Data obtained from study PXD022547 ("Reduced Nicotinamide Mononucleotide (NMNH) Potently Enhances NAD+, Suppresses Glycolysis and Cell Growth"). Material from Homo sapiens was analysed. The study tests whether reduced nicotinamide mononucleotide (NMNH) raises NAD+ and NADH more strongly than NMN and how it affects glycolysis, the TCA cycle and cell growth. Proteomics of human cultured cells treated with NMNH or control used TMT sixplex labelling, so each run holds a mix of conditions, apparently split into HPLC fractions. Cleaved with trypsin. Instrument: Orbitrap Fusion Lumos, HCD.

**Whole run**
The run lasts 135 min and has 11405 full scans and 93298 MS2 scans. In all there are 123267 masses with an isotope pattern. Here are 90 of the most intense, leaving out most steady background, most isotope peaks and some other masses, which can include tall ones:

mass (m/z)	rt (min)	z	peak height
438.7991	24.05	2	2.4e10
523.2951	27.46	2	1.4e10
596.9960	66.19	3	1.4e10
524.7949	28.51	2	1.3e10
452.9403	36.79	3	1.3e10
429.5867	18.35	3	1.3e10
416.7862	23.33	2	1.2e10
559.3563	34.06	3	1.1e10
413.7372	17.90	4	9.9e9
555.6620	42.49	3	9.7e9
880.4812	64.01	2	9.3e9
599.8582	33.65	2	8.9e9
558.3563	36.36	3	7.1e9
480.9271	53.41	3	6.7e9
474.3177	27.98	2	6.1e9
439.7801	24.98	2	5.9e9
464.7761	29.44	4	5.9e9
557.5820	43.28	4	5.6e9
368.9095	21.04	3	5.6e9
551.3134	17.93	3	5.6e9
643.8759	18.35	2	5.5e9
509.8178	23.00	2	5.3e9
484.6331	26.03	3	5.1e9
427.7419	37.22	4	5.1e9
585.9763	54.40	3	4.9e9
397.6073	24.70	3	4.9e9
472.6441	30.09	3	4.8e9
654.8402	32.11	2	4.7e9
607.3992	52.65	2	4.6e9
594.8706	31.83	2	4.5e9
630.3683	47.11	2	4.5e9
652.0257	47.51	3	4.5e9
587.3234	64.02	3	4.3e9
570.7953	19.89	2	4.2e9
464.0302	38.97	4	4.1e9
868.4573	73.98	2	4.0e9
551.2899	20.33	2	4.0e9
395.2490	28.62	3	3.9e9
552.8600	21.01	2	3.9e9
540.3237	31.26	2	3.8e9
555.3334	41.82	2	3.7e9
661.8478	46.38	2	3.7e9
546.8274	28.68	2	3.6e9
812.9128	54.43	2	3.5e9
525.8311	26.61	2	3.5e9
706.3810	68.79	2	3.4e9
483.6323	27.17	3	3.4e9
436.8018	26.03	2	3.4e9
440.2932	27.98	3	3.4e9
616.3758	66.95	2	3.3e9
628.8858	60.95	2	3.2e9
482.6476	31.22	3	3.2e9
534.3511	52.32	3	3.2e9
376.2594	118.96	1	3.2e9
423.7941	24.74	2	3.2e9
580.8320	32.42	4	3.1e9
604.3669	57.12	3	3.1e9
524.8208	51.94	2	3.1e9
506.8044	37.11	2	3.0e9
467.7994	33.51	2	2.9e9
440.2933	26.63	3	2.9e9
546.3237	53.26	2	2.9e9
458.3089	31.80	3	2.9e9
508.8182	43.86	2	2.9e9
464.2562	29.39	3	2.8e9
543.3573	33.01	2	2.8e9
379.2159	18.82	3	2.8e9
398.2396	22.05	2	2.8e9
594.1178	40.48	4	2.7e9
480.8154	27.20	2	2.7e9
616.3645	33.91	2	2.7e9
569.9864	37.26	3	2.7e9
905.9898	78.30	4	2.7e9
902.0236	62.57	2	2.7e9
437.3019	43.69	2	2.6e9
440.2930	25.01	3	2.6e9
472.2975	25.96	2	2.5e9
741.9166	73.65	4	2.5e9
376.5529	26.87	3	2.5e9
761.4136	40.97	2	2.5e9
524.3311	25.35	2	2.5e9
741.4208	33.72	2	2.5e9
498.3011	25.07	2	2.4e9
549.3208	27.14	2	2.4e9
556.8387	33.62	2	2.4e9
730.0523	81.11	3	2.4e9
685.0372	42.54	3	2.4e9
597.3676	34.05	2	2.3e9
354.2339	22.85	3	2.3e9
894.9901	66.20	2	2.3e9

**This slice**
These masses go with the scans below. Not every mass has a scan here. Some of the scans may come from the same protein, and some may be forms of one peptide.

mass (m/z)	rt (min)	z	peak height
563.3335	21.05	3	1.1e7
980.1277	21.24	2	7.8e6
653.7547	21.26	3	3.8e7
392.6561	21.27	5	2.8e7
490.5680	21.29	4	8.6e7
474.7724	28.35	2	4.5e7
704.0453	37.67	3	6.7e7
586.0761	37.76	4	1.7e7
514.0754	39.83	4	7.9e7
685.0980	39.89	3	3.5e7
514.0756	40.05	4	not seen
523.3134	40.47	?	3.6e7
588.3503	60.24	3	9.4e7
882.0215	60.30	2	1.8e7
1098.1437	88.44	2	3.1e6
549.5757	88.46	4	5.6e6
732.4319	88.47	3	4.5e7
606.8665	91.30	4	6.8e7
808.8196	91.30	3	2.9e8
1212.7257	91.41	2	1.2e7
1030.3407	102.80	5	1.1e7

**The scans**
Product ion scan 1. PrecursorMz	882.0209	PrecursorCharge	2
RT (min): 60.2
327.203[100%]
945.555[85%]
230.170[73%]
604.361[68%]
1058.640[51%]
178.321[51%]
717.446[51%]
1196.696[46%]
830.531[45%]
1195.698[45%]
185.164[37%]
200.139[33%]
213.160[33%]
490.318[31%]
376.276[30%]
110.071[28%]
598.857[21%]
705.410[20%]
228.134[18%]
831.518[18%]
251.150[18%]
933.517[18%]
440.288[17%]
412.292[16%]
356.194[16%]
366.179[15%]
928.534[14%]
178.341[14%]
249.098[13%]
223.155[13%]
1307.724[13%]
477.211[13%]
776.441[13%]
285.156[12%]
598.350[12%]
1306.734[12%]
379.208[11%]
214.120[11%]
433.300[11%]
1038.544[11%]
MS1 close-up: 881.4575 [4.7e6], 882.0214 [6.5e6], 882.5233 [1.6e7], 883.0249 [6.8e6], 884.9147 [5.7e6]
Peak annotations: 110.071 is immonium H | 185.164 is a2 | 200.139 is internal NL-CO | 213.160 is b2 | 214.120 is internal VN | 223.155 is internal HL-CO | 228.134 is internal NL | 230.170 is cleaved tag | 251.150 is internal HL | 327.203 is b3 | 356.194 is internal NLQ | 366.179 is internal HLD | 376.276 is y1 | 379.208 is internal LQH | 412.292 is a4 | 440.288 is b4 | 490.318 is y2 | 598.350 is y8²⁺ | 604.361 is y3 | 705.410 is b6 | 717.446 is y4 | 830.531 is y5 | 928.534 is y6-NH3 | 933.517 is b8 | 945.555 is y6 | 1058.640 is y7 | 1195.698 is y8 | 1196.696 is y8 iso1 | 1306.734 is y9-NH3
Suggested sequence: LVNLQHLDLLNNK(tmt) (prob. 99%)
From: Leucine-rich repeat-containing protein 59 (LRRC59, Q96AG4)

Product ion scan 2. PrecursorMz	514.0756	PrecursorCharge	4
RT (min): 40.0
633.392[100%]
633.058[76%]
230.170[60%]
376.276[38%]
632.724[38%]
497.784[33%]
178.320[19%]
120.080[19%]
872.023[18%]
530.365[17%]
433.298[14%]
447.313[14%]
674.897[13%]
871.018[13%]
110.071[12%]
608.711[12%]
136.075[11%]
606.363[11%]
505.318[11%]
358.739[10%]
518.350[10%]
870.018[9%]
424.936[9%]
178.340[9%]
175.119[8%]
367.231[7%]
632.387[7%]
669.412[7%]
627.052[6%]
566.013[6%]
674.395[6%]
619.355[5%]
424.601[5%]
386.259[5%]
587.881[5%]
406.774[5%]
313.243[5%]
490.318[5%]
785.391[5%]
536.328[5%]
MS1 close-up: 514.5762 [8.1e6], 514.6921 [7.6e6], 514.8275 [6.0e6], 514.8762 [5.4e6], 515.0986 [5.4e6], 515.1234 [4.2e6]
Peak annotations: 136.075 is immonium Y | 230.170 is cleaved tag | 358.739 is b2²⁺ | 376.276 is y1 | 447.313 is y2 | 497.784 is b4²⁺ | 518.350 is y3 | 530.365 is y6²⁺ | 536.328 is b8³⁺ | 587.881 is y7²⁺ | 669.412 is y8²⁺
Suggested sequence: (tmt)-K(tmt)EYDALK(tmt)AAK(tmt) (prob. 99%)
From: Leucine-rich repeat-containing protein 59 (LRRC59, Q96AG4)

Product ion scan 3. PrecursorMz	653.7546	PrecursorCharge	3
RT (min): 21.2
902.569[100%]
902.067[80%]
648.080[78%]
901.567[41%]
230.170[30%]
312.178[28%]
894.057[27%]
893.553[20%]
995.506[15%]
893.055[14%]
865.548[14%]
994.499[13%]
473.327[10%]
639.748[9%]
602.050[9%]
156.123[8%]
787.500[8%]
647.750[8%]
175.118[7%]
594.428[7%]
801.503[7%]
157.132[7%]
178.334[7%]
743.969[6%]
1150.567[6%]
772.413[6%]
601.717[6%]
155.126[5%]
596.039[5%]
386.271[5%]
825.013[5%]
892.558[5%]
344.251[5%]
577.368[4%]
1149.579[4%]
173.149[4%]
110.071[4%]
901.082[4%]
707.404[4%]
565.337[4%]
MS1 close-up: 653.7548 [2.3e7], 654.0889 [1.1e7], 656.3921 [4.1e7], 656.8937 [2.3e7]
Peak annotations: 230.170 is cleaved tag | 386.271 is b1 | 473.327 is y2 | 565.337 is b5²⁺ | 594.428 is y4²⁺ | 647.750 is parent-H2O³⁺ | 648.080 is parent-NH3³⁺ | 743.969 is b6²⁺ | 772.413 is b4 | 787.500 is y7²⁺
Suggested sequence: (tmt)-REQEK(tmt)K(tmt)PK(tmt) (prob. 95%)
From: Leucine-rich repeat-containing protein 59 (LRRC59, Q96AG4)

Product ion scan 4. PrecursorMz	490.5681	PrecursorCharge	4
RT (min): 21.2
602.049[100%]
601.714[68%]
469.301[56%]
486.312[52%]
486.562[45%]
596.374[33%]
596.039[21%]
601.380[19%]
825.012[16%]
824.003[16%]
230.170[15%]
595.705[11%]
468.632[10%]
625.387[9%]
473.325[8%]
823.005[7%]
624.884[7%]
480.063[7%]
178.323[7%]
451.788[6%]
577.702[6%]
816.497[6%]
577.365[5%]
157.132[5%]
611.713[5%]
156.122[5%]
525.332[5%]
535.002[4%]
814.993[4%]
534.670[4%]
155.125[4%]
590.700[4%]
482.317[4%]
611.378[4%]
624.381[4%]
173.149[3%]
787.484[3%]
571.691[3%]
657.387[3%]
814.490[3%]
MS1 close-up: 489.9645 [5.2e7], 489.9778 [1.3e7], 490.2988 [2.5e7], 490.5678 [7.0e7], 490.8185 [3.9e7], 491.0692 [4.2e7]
Peak annotations: 230.170 is cleaved tag | 473.325 is y2 | 482.317 is y6³⁺ | 486.312 is parent-NH3⁴⁺ | 486.562 is parent-NH3⁴⁺ iso1 | 525.332 is y7³⁺ | 787.484 is y7²⁺
Suggested sequence: (tmt)-REQEK(tmt)K(tmt)PK(tmt) (prob. 90%)
From: Leucine-rich repeat-containing protein 59 (LRRC59, Q96AG4)

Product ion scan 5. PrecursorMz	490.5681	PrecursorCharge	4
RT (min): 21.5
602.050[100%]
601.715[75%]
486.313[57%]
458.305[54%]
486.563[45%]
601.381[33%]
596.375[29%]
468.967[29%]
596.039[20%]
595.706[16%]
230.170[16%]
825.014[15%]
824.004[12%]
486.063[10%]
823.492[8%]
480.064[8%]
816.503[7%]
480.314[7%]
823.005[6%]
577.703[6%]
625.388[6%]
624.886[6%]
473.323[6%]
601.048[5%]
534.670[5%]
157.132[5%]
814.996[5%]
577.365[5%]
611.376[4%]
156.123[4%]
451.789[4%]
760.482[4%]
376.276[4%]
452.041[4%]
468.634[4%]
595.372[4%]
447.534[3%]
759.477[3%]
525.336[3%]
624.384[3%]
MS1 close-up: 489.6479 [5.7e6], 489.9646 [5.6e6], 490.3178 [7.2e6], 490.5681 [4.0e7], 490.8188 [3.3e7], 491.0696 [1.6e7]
Peak annotations: 230.170 is cleaved tag | 376.276 is y1 | 473.323 is y2 | 486.063 is parent-H2O⁴⁺ | 486.313 is parent-NH3⁴⁺ | 486.563 is parent-NH3⁴⁺ iso1 | 525.336 is y7³⁺
Suggested sequence: (tmt)-REQEK(tmt)K(tmt)PK(tmt) (prob. 90%)
From: Leucine-rich repeat-containing protein 59 (LRRC59, Q96AG4)

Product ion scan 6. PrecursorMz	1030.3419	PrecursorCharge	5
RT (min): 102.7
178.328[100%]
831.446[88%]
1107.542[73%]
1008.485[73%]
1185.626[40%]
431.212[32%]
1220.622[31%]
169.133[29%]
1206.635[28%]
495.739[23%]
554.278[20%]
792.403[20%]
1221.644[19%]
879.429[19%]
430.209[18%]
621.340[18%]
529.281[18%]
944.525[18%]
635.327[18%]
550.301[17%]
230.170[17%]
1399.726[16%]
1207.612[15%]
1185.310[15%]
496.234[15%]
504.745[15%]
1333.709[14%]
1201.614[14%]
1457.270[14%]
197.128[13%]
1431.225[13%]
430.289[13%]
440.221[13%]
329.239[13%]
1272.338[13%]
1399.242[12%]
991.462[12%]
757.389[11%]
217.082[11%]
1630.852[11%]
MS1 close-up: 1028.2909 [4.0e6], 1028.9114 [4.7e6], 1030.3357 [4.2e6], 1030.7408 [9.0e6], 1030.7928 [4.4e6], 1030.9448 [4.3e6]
Peak annotations: -
Suggested sequence: unassigned

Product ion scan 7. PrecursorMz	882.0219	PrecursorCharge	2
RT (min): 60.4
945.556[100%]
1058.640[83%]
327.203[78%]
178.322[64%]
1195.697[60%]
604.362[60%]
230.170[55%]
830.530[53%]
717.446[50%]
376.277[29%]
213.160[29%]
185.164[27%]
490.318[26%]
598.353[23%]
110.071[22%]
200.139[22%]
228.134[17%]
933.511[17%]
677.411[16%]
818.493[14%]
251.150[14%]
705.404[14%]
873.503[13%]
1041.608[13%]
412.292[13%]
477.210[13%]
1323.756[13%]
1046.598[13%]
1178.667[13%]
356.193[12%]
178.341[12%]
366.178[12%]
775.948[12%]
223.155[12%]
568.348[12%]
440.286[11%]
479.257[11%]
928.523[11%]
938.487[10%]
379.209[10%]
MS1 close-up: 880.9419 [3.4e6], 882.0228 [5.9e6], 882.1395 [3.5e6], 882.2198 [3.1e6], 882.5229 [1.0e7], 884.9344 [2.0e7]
The same precursor as scan 1 and at about the same time. Shared peaks include scan 1's y2, y3, y4, y5, y6, y7, y8 and y8²⁺.
Peak annotations: 110.071 is immonium H | 185.164 is a2 | 200.139 is internal NL-CO | 213.160 is b2 | 223.155 is internal HL-CO | 228.134 is internal NL | 230.170 is cleaved tag | 251.150 is internal HL | 327.203 is b3 | 356.193 is internal NLQ | 366.178 is internal HLD | 376.277 is y1 | 379.209 is internal LQH | 412.292 is a4 | 440.286 is b4 | 490.318 is y2 | 568.348 is b5 | 598.353 is y8²⁺ | 604.362 is y3 | 677.411 is a6 | 705.404 is b6 | 717.446 is y4 | 775.948 is y11²⁺ | 818.493 is b7 | 830.530 is y5 | 873.503 is parent-NH3²⁺ | 928.523 is y6-NH3 | 933.511 is b8 | 945.556 is y6 | 1041.608 is y7-NH3 | 1046.598 is b9 | 1058.640 is y7 | 1178.667 is y8-NH3 | 1195.697 is y8 | 1323.756 is y9
Suggested sequence: LVNLQHLDLLNNK(tmt) (prob. 99%)
From: Leucine-rich repeat-containing protein 59 (LRRC59, Q96AG4)

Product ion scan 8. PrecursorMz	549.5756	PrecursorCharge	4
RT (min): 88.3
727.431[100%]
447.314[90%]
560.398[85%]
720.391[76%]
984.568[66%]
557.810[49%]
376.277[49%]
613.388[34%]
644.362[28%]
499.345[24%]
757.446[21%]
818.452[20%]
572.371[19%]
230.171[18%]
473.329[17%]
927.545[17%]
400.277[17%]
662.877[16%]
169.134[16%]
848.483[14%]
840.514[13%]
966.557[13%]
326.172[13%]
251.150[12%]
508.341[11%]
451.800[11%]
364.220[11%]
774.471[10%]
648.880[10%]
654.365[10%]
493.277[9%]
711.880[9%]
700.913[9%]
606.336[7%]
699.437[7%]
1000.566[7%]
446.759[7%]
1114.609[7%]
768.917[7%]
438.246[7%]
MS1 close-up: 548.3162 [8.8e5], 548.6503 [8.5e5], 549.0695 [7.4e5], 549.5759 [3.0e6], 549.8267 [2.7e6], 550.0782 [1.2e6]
Peak annotations: 230.171 is cleaved tag | 326.172 is internal PLD | 376.277 is y1 | 447.314 is y2 | 557.810 is b7²⁺ | 560.398 is y3 | 606.336 is b8²⁺ | 654.365 is b9-NH3²⁺ | 662.877 is b9²⁺ | 711.880 is b10-NH3²⁺ | 720.391 is b10²⁺ | 768.917 is b11²⁺ | 818.452 is b12²⁺ | 1000.566 is b6 | 1114.609 is b7
Suggested sequence: WLDLK(tmt)DNPLDPVLAK(tmt) (prob. 99%)
From: Leucine-rich repeat-containing protein 59 (LRRC59, Q96AG4)

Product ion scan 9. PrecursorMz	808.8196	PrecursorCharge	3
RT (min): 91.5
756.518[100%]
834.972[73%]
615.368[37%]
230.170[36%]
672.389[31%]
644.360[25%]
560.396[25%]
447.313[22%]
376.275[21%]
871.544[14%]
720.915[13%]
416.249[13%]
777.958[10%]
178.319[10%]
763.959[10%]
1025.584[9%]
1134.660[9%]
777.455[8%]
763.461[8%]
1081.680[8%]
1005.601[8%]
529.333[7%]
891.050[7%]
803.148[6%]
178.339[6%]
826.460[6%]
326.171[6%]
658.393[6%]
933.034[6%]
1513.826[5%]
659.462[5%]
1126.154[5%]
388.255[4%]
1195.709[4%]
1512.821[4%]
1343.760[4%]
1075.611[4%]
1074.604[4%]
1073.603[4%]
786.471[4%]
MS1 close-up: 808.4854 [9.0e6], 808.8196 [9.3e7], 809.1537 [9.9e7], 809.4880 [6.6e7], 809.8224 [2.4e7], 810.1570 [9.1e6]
Relative to scan 8, this peptide measures about 229.16 Da heavier. The peaks in common include that scan's y1, y2 and y3. Moved by the same mass, divided by the ion's charge: scan 8's b7 to 1343.760, b7²⁺ to 672.389, b8²⁺ to 720.915, b9²⁺ to 777.455, b10²⁺ to 834.972.
Peak annotations: 230.170 is cleaved tag | 326.171 is internal PLD | 376.275 is y1 | 388.255 is a1 | 416.249 is b1 | 447.313 is y2 | 529.333 is b2 | 560.396 is y3 | 615.368 is b6²⁺ | 644.360 is b3 | 659.462 is y4 | 672.389 is b7²⁺ | 720.915 is b8²⁺ | 756.518 is y5 | 777.455 is b9²⁺ | 777.958 is b9²⁺ iso1 | 803.148 is parent-NH3³⁺ | 826.460 is b10-NH3²⁺ | 834.972 is b10²⁺ | 871.544 is y6 | 891.050 is y12²⁺ | 933.034 is b12²⁺ | 1081.680 is y8 | 1343.760 is b7
Suggested sequence: (tmt)-WLDLK(tmt)DNPLDPVLAK(tmt) (prob. 99%)
From: Leucine-rich repeat-containing protein 59 (LRRC59, Q96AG4)

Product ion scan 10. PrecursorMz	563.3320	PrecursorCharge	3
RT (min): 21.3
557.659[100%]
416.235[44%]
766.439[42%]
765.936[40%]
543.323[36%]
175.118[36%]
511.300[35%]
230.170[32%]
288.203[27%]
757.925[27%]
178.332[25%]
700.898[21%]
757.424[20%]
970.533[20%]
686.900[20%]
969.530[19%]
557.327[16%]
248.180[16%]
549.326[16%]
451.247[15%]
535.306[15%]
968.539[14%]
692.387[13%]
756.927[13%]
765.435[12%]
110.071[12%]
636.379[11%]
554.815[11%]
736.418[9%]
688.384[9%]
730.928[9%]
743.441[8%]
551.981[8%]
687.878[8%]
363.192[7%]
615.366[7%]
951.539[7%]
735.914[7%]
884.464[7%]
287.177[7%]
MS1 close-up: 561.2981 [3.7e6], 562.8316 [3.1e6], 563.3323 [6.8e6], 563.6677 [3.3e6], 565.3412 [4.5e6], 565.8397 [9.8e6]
Peak annotations: 175.118 is y1 | 230.170 is cleaved tag | 287.177 is y4²⁺ | 288.203 is y2 | 451.247 is y7²⁺ | 549.326 is b6-H2O²⁺ | 557.327 is parent-H2O³⁺ | 557.659 is parent-NH3³⁺ | 636.379 is b7²⁺ | 692.387 is b8-NH3²⁺ | 700.898 is b8²⁺ | 884.464 is y7-NH3
Suggested sequence: (tmt)-AK(tmt)EAQERELR (prob. 99%)
From: Leucine-rich repeat-containing protein 59 (LRRC59, Q96AG4)

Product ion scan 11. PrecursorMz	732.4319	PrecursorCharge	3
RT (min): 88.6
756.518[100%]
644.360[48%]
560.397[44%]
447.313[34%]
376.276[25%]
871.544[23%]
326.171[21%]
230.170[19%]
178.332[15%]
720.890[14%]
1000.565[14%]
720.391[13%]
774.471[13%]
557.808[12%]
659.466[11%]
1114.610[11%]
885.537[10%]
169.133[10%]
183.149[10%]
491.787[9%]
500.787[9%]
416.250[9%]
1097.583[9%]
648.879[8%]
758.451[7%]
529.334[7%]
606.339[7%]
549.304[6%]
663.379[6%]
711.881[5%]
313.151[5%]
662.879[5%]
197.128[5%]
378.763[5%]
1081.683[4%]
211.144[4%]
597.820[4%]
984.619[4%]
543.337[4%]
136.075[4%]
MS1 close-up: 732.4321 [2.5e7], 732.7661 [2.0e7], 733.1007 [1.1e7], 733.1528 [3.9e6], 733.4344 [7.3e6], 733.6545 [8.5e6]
Same neutral mass as scan 8, at another charge and at about the same time. Recurring here: that scan's b7, b7²⁺, b8²⁺, b9²⁺, b10²⁺, y1, y2 and y3.
Peak annotations: 169.133 is internal PV-CO | 183.149 is internal PL-CO | 197.128 is internal PV | 211.144 is internal PL | 230.170 is cleaved tag | 326.171 is internal PLD | 376.276 is y1 | 378.763 is y5²⁺ | 447.313 is y2 | 500.787 is b6²⁺ | 557.808 is b7²⁺ | 560.397 is y3 | 597.820 is b8-NH3²⁺ | 606.339 is b8²⁺ | 659.466 is y4 | 662.879 is b9²⁺ | 663.379 is b9²⁺ iso1 | 711.881 is b10-NH3²⁺ | 720.391 is b10²⁺ | 720.890 is b10²⁺ iso1 | 756.518 is y5 | 871.544 is y6 | 885.537 is b5 | 1000.565 is b6 | 1081.683 is y8 | 1097.583 is b7-NH3 | 1114.610 is b7
Suggested sequence: WLDLK(tmt)DNPLDPVLAK(tmt) (prob. 99%)
From: Leucine-rich repeat-containing protein 59 (LRRC59, Q96AG4)

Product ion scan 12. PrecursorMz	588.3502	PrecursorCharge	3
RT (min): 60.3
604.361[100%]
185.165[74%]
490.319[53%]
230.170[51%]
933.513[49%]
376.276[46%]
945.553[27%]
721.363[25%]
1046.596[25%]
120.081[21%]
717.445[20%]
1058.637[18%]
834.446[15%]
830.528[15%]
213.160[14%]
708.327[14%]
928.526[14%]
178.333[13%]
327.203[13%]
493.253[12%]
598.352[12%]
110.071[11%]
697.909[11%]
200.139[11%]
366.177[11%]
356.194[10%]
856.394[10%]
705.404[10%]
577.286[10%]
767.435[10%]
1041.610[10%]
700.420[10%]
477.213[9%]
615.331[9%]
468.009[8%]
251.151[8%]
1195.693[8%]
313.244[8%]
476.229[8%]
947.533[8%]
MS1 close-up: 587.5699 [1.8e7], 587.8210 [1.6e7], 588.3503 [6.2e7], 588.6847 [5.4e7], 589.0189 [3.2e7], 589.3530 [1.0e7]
Same neutral mass as scan 7, at another charge and at about the same time. Shared peaks include scan 7's y2, y3, y4, y5, y6, y7, y8 and y8²⁺.
Peak annotations: 110.071 is immonium H | 185.165 is a2 | 213.160 is b2 | 230.170 is cleaved tag | 251.151 is internal HL | 327.203 is b3 | 356.194 is internal NLQ | 366.177 is internal HLD | 376.276 is y1 | 490.319 is y2 | 493.253 is internal NLQH | 598.352 is y8²⁺ | 604.361 is y3 | 700.420 is y4-NH3 | 705.404 is b6 | 717.445 is y4 | 767.435 is y11-NH3²⁺ | 830.528 is y5 | 928.526 is y6-NH3 | 933.513 is b8 | 945.553 is y6 | 1041.610 is y7-NH3 | 1046.596 is b9 | 1058.637 is y7 | 1195.693 is y8
Suggested sequence: LVNLQHLDLLNNK(tmt) (prob. 99%)
From: Leucine-rich repeat-containing protein 59 (LRRC59, Q96AG4)

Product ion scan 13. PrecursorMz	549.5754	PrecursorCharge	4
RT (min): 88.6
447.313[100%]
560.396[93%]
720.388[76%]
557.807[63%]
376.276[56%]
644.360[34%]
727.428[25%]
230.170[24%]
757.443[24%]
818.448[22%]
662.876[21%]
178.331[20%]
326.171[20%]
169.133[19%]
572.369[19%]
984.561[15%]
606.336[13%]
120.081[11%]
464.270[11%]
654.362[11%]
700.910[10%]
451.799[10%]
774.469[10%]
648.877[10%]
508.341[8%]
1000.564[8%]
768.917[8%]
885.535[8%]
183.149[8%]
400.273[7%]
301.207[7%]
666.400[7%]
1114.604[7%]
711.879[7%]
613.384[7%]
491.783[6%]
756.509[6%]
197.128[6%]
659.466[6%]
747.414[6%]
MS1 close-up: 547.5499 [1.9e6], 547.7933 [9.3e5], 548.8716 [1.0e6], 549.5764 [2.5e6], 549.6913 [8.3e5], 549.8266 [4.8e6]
The same precursor as scan 8 and at about the same time. Shared peaks include scan 8's b8²⁺, b9²⁺, b10²⁺, b11²⁺, b12²⁺, y1, y2 and y3.
Peak annotations: 169.133 is internal PV-CO | 197.128 is internal PV | 230.170 is cleaved tag | 326.171 is internal PLD | 376.276 is y1 | 447.313 is y2 | 491.783 is b6-H2O²⁺ | 557.807 is b7²⁺ | 560.396 is y3 | 606.336 is b8²⁺ | 654.362 is b9-NH3²⁺ | 659.466 is y4 | 662.876 is b9²⁺ | 711.879 is b10-NH3²⁺ | 720.388 is b10²⁺ | 756.509 is y5 | 768.917 is b11²⁺ | 818.448 is b12²⁺ | 885.535 is b5 | 1000.564 is b6 | 1114.604 is b7
Suggested sequence: WLDLK(tmt)DNPLDPVLAK(tmt) (prob. 99%)
From: Leucine-rich repeat-containing protein 59 (LRRC59, Q96AG4)

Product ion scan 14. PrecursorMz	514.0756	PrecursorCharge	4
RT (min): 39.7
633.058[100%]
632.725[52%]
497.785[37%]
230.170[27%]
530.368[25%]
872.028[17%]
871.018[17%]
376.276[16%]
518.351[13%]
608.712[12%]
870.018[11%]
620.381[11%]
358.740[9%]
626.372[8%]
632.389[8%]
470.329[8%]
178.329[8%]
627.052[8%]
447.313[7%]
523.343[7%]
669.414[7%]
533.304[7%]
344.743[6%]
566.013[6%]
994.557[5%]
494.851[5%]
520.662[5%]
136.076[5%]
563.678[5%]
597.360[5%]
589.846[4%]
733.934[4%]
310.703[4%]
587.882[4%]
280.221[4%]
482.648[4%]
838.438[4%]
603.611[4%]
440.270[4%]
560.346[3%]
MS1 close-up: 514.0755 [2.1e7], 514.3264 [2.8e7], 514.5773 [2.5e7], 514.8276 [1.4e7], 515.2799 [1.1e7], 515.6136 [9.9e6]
The same precursor as scan 2 and at about the same time. The peaks in common include scan 2's b2²⁺, b4²⁺, y1, y2, y3, y6²⁺, y7²⁺ and y8²⁺.
Peak annotations: 136.076 is immonium Y | 230.170 is cleaved tag | 358.740 is b2²⁺ | 376.276 is y1 | 440.270 is b3²⁺ | 447.313 is y2 | 494.851 is y5²⁺ | 497.785 is b4²⁺ | 518.351 is y3 | 530.368 is y6²⁺ | 533.304 is b5²⁺ | 587.882 is y7²⁺ | 589.846 is b6²⁺ | 669.414 is y8²⁺ | 733.934 is y9²⁺ | 994.557 is b4
Suggested sequence: (tmt)-K(tmt)EYDALK(tmt)AAK(tmt) (prob. 99%)
From: Leucine-rich repeat-containing protein 59 (LRRC59, Q96AG4)

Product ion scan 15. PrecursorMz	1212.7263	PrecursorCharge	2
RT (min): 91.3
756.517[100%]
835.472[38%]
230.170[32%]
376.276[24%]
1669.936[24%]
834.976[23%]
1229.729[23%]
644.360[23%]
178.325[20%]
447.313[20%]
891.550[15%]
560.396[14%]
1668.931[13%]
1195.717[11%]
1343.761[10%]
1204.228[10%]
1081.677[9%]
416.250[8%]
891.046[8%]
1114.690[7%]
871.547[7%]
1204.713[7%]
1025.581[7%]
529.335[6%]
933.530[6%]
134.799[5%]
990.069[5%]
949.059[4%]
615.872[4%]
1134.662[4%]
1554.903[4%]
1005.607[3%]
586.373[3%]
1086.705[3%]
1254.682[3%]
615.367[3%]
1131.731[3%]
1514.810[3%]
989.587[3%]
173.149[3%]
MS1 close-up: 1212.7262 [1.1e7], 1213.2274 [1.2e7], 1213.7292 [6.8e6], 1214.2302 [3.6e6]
The same neutral mass as scan 9, at another charge and at about the same time. Recurring here: that scan's b10²⁺, y1, y2, y3, y5, y6, y8 and y12²⁺.
Peak annotations: 230.170 is cleaved tag | 376.276 is y1 | 416.250 is b1 | 447.313 is y2 | 529.335 is b2 | 560.396 is y3 | 586.373 is internal DLK(tmt) | 644.360 is b3 | 756.517 is y5 | 834.976 is b10²⁺ | 835.472 is b10²⁺ iso1 | 871.547 is y6 | 891.046 is y12²⁺ | 891.550 is y12²⁺ iso1 | 989.587 is b13²⁺ | 1081.677 is y8 | 1086.705 is a5 | 1114.690 is b5 | 1195.717 is y9 | 1204.228 is parent-NH3²⁺ | 1229.729 is b6 | 1343.761 is b7 | 1668.931 is b10 | 1669.936 is b10 iso1
Suggested sequence: (tmt)-WLDLK(tmt)DNPLDPVLAK(tmt) (prob. 99%)
From: Leucine-rich repeat-containing protein 59 (LRRC59, Q96AG4)

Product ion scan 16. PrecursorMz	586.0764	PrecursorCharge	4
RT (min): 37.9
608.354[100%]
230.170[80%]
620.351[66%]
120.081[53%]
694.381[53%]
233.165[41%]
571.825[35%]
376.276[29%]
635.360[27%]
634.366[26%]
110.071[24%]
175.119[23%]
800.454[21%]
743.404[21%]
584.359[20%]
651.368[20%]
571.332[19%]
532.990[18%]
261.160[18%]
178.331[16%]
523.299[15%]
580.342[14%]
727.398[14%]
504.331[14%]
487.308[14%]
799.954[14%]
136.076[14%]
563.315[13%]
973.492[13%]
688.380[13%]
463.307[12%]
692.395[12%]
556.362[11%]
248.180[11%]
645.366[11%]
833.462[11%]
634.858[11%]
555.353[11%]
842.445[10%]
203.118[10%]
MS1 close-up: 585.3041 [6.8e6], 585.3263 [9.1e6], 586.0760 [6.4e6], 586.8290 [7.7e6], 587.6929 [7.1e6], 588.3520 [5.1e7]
Peak annotations: -
Suggested sequence: none found

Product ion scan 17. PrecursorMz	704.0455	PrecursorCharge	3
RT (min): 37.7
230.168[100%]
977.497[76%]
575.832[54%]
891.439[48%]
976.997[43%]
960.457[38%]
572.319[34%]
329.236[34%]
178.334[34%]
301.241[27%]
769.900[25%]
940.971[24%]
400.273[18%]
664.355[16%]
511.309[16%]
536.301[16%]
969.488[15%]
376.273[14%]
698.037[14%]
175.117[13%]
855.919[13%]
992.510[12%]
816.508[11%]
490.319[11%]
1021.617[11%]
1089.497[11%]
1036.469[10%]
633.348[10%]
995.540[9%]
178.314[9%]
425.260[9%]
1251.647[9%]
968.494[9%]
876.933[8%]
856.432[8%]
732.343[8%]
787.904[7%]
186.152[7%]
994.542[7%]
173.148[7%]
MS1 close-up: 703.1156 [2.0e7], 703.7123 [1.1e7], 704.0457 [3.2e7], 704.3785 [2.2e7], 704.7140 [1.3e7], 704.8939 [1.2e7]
Peak annotations: 230.168 is cleaved tag | 301.241 is a1 | 329.236 is b1 | 376.273 is y1 | 400.273 is b2 | 511.309 is y4²⁺ | 536.301 is y2 | 572.319 is b4 | 575.832 is y5²⁺ | 633.348 is y6²⁺ | 664.355 is y3 | 698.037 is parent-H2O³⁺ | 732.343 is b5 | 769.900 is y8²⁺ | 787.904 is b10²⁺ | 855.919 is y10²⁺ | 891.439 is y11²⁺ | 960.457 is b7 | 1021.617 is y4 | 1089.497 is b8
Suggested sequence: (tmt)-VAGDC(cam)LDEK(tmt)QC(cam)K(tmt) (prob. 99%)
From: Leucine-rich repeat-containing protein 59 (LRRC59, Q96AG4)

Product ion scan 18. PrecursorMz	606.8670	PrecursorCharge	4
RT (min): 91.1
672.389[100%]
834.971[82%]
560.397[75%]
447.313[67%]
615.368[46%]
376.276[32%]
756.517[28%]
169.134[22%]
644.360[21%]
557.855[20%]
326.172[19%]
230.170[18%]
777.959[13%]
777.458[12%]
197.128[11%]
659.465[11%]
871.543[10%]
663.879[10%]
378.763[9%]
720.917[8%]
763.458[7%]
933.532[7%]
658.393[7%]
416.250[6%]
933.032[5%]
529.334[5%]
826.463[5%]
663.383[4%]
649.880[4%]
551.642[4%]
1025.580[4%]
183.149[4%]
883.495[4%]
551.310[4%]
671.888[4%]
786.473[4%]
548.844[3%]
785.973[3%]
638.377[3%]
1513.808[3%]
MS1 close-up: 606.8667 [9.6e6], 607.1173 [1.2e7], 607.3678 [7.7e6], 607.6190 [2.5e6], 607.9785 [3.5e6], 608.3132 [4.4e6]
Same neutral mass as scan 15, in a different charge state and at about the same time. Shared peaks include that scan's b2, b3, b10²⁺, y1, y2, y3, y5 and y6.
Peak annotations: 169.134 is internal PV-CO | 197.128 is internal PV | 230.170 is cleaved tag | 326.172 is internal PLD | 376.276 is y1 | 378.763 is y5²⁺ | 416.250 is b1 | 447.313 is y2 | 529.334 is b2 | 548.844 is b5-H2O²⁺ | 557.855 is b5²⁺ | 560.397 is y3 | 615.368 is b6²⁺ | 644.360 is b3 | 659.465 is y4 | 663.383 is b7-H2O²⁺ | 663.879 is b7-NH3²⁺ | 672.389 is b7²⁺ | 720.917 is b8²⁺ | 756.517 is y5 | 777.458 is b9²⁺ | 777.959 is b9²⁺ iso1 | 826.463 is b10-NH3²⁺ | 834.971 is b10²⁺ | 871.543 is y6 | 883.495 is b11²⁺ | 933.032 is b12²⁺ | 933.532 is b12²⁺ iso1
Suggested sequence: (tmt)-WLDLK(tmt)DNPLDPVLAK(tmt) (prob. 99%)
From: Leucine-rich repeat-containing protein 59 (LRRC59, Q96AG4)

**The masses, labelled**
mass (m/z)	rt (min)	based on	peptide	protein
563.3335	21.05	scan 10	(tmt)-AK(tmt)EAQERELR	LRRC59
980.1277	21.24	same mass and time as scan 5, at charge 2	(tmt)-REQEK(tmt)K(tmt)PK(tmt)	LRRC59
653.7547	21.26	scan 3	(tmt)-REQEK(tmt)K(tmt)PK(tmt)	LRRC59
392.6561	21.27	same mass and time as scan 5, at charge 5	(tmt)-REQEK(tmt)K(tmt)PK(tmt)	LRRC59
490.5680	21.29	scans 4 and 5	(tmt)-REQEK(tmt)K(tmt)PK(tmt)	LRRC59
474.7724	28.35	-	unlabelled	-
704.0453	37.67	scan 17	(tmt)-VAGDC(cam)LDEK(tmt)QC(cam)K(tmt)	LRRC59
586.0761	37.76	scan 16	unlabelled	-
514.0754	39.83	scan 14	(tmt)-K(tmt)EYDALK(tmt)AAK(tmt)	LRRC59
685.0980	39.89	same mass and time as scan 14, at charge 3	(tmt)-K(tmt)EYDALK(tmt)AAK(tmt)	LRRC59
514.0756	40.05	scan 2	(tmt)-K(tmt)EYDALK(tmt)AAK(tmt)	LRRC59
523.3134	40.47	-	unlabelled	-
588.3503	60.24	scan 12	LVNLQHLDLLNNK(tmt)	LRRC59
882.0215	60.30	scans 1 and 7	LVNLQHLDLLNNK(tmt)	LRRC59
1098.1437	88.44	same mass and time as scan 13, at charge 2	WLDLK(tmt)DNPLDPVLAK(tmt)	LRRC59
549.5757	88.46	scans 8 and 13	WLDLK(tmt)DNPLDPVLAK(tmt)	LRRC59
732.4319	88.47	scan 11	WLDLK(tmt)DNPLDPVLAK(tmt)	LRRC59
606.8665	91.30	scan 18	(tmt)-WLDLK(tmt)DNPLDPVLAK(tmt)	LRRC59
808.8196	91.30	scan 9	(tmt)-WLDLK(tmt)DNPLDPVLAK(tmt)	LRRC59
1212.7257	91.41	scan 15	(tmt)-WLDLK(tmt)DNPLDPVLAK(tmt)	LRRC59
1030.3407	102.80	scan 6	unlabelled	-

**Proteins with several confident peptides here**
- Scans 1, 2, 3, 4, 5, 7, 8, 9, 10, 11, 12, 13, 14, 15, 17 and 18: 6 peptides of Leucine-rich repeat-containing protein 59 (LRRC59, Q96AG4). These scans cover residues 84-96, 112-138, 179-188 and 201-218 of its 307 residues.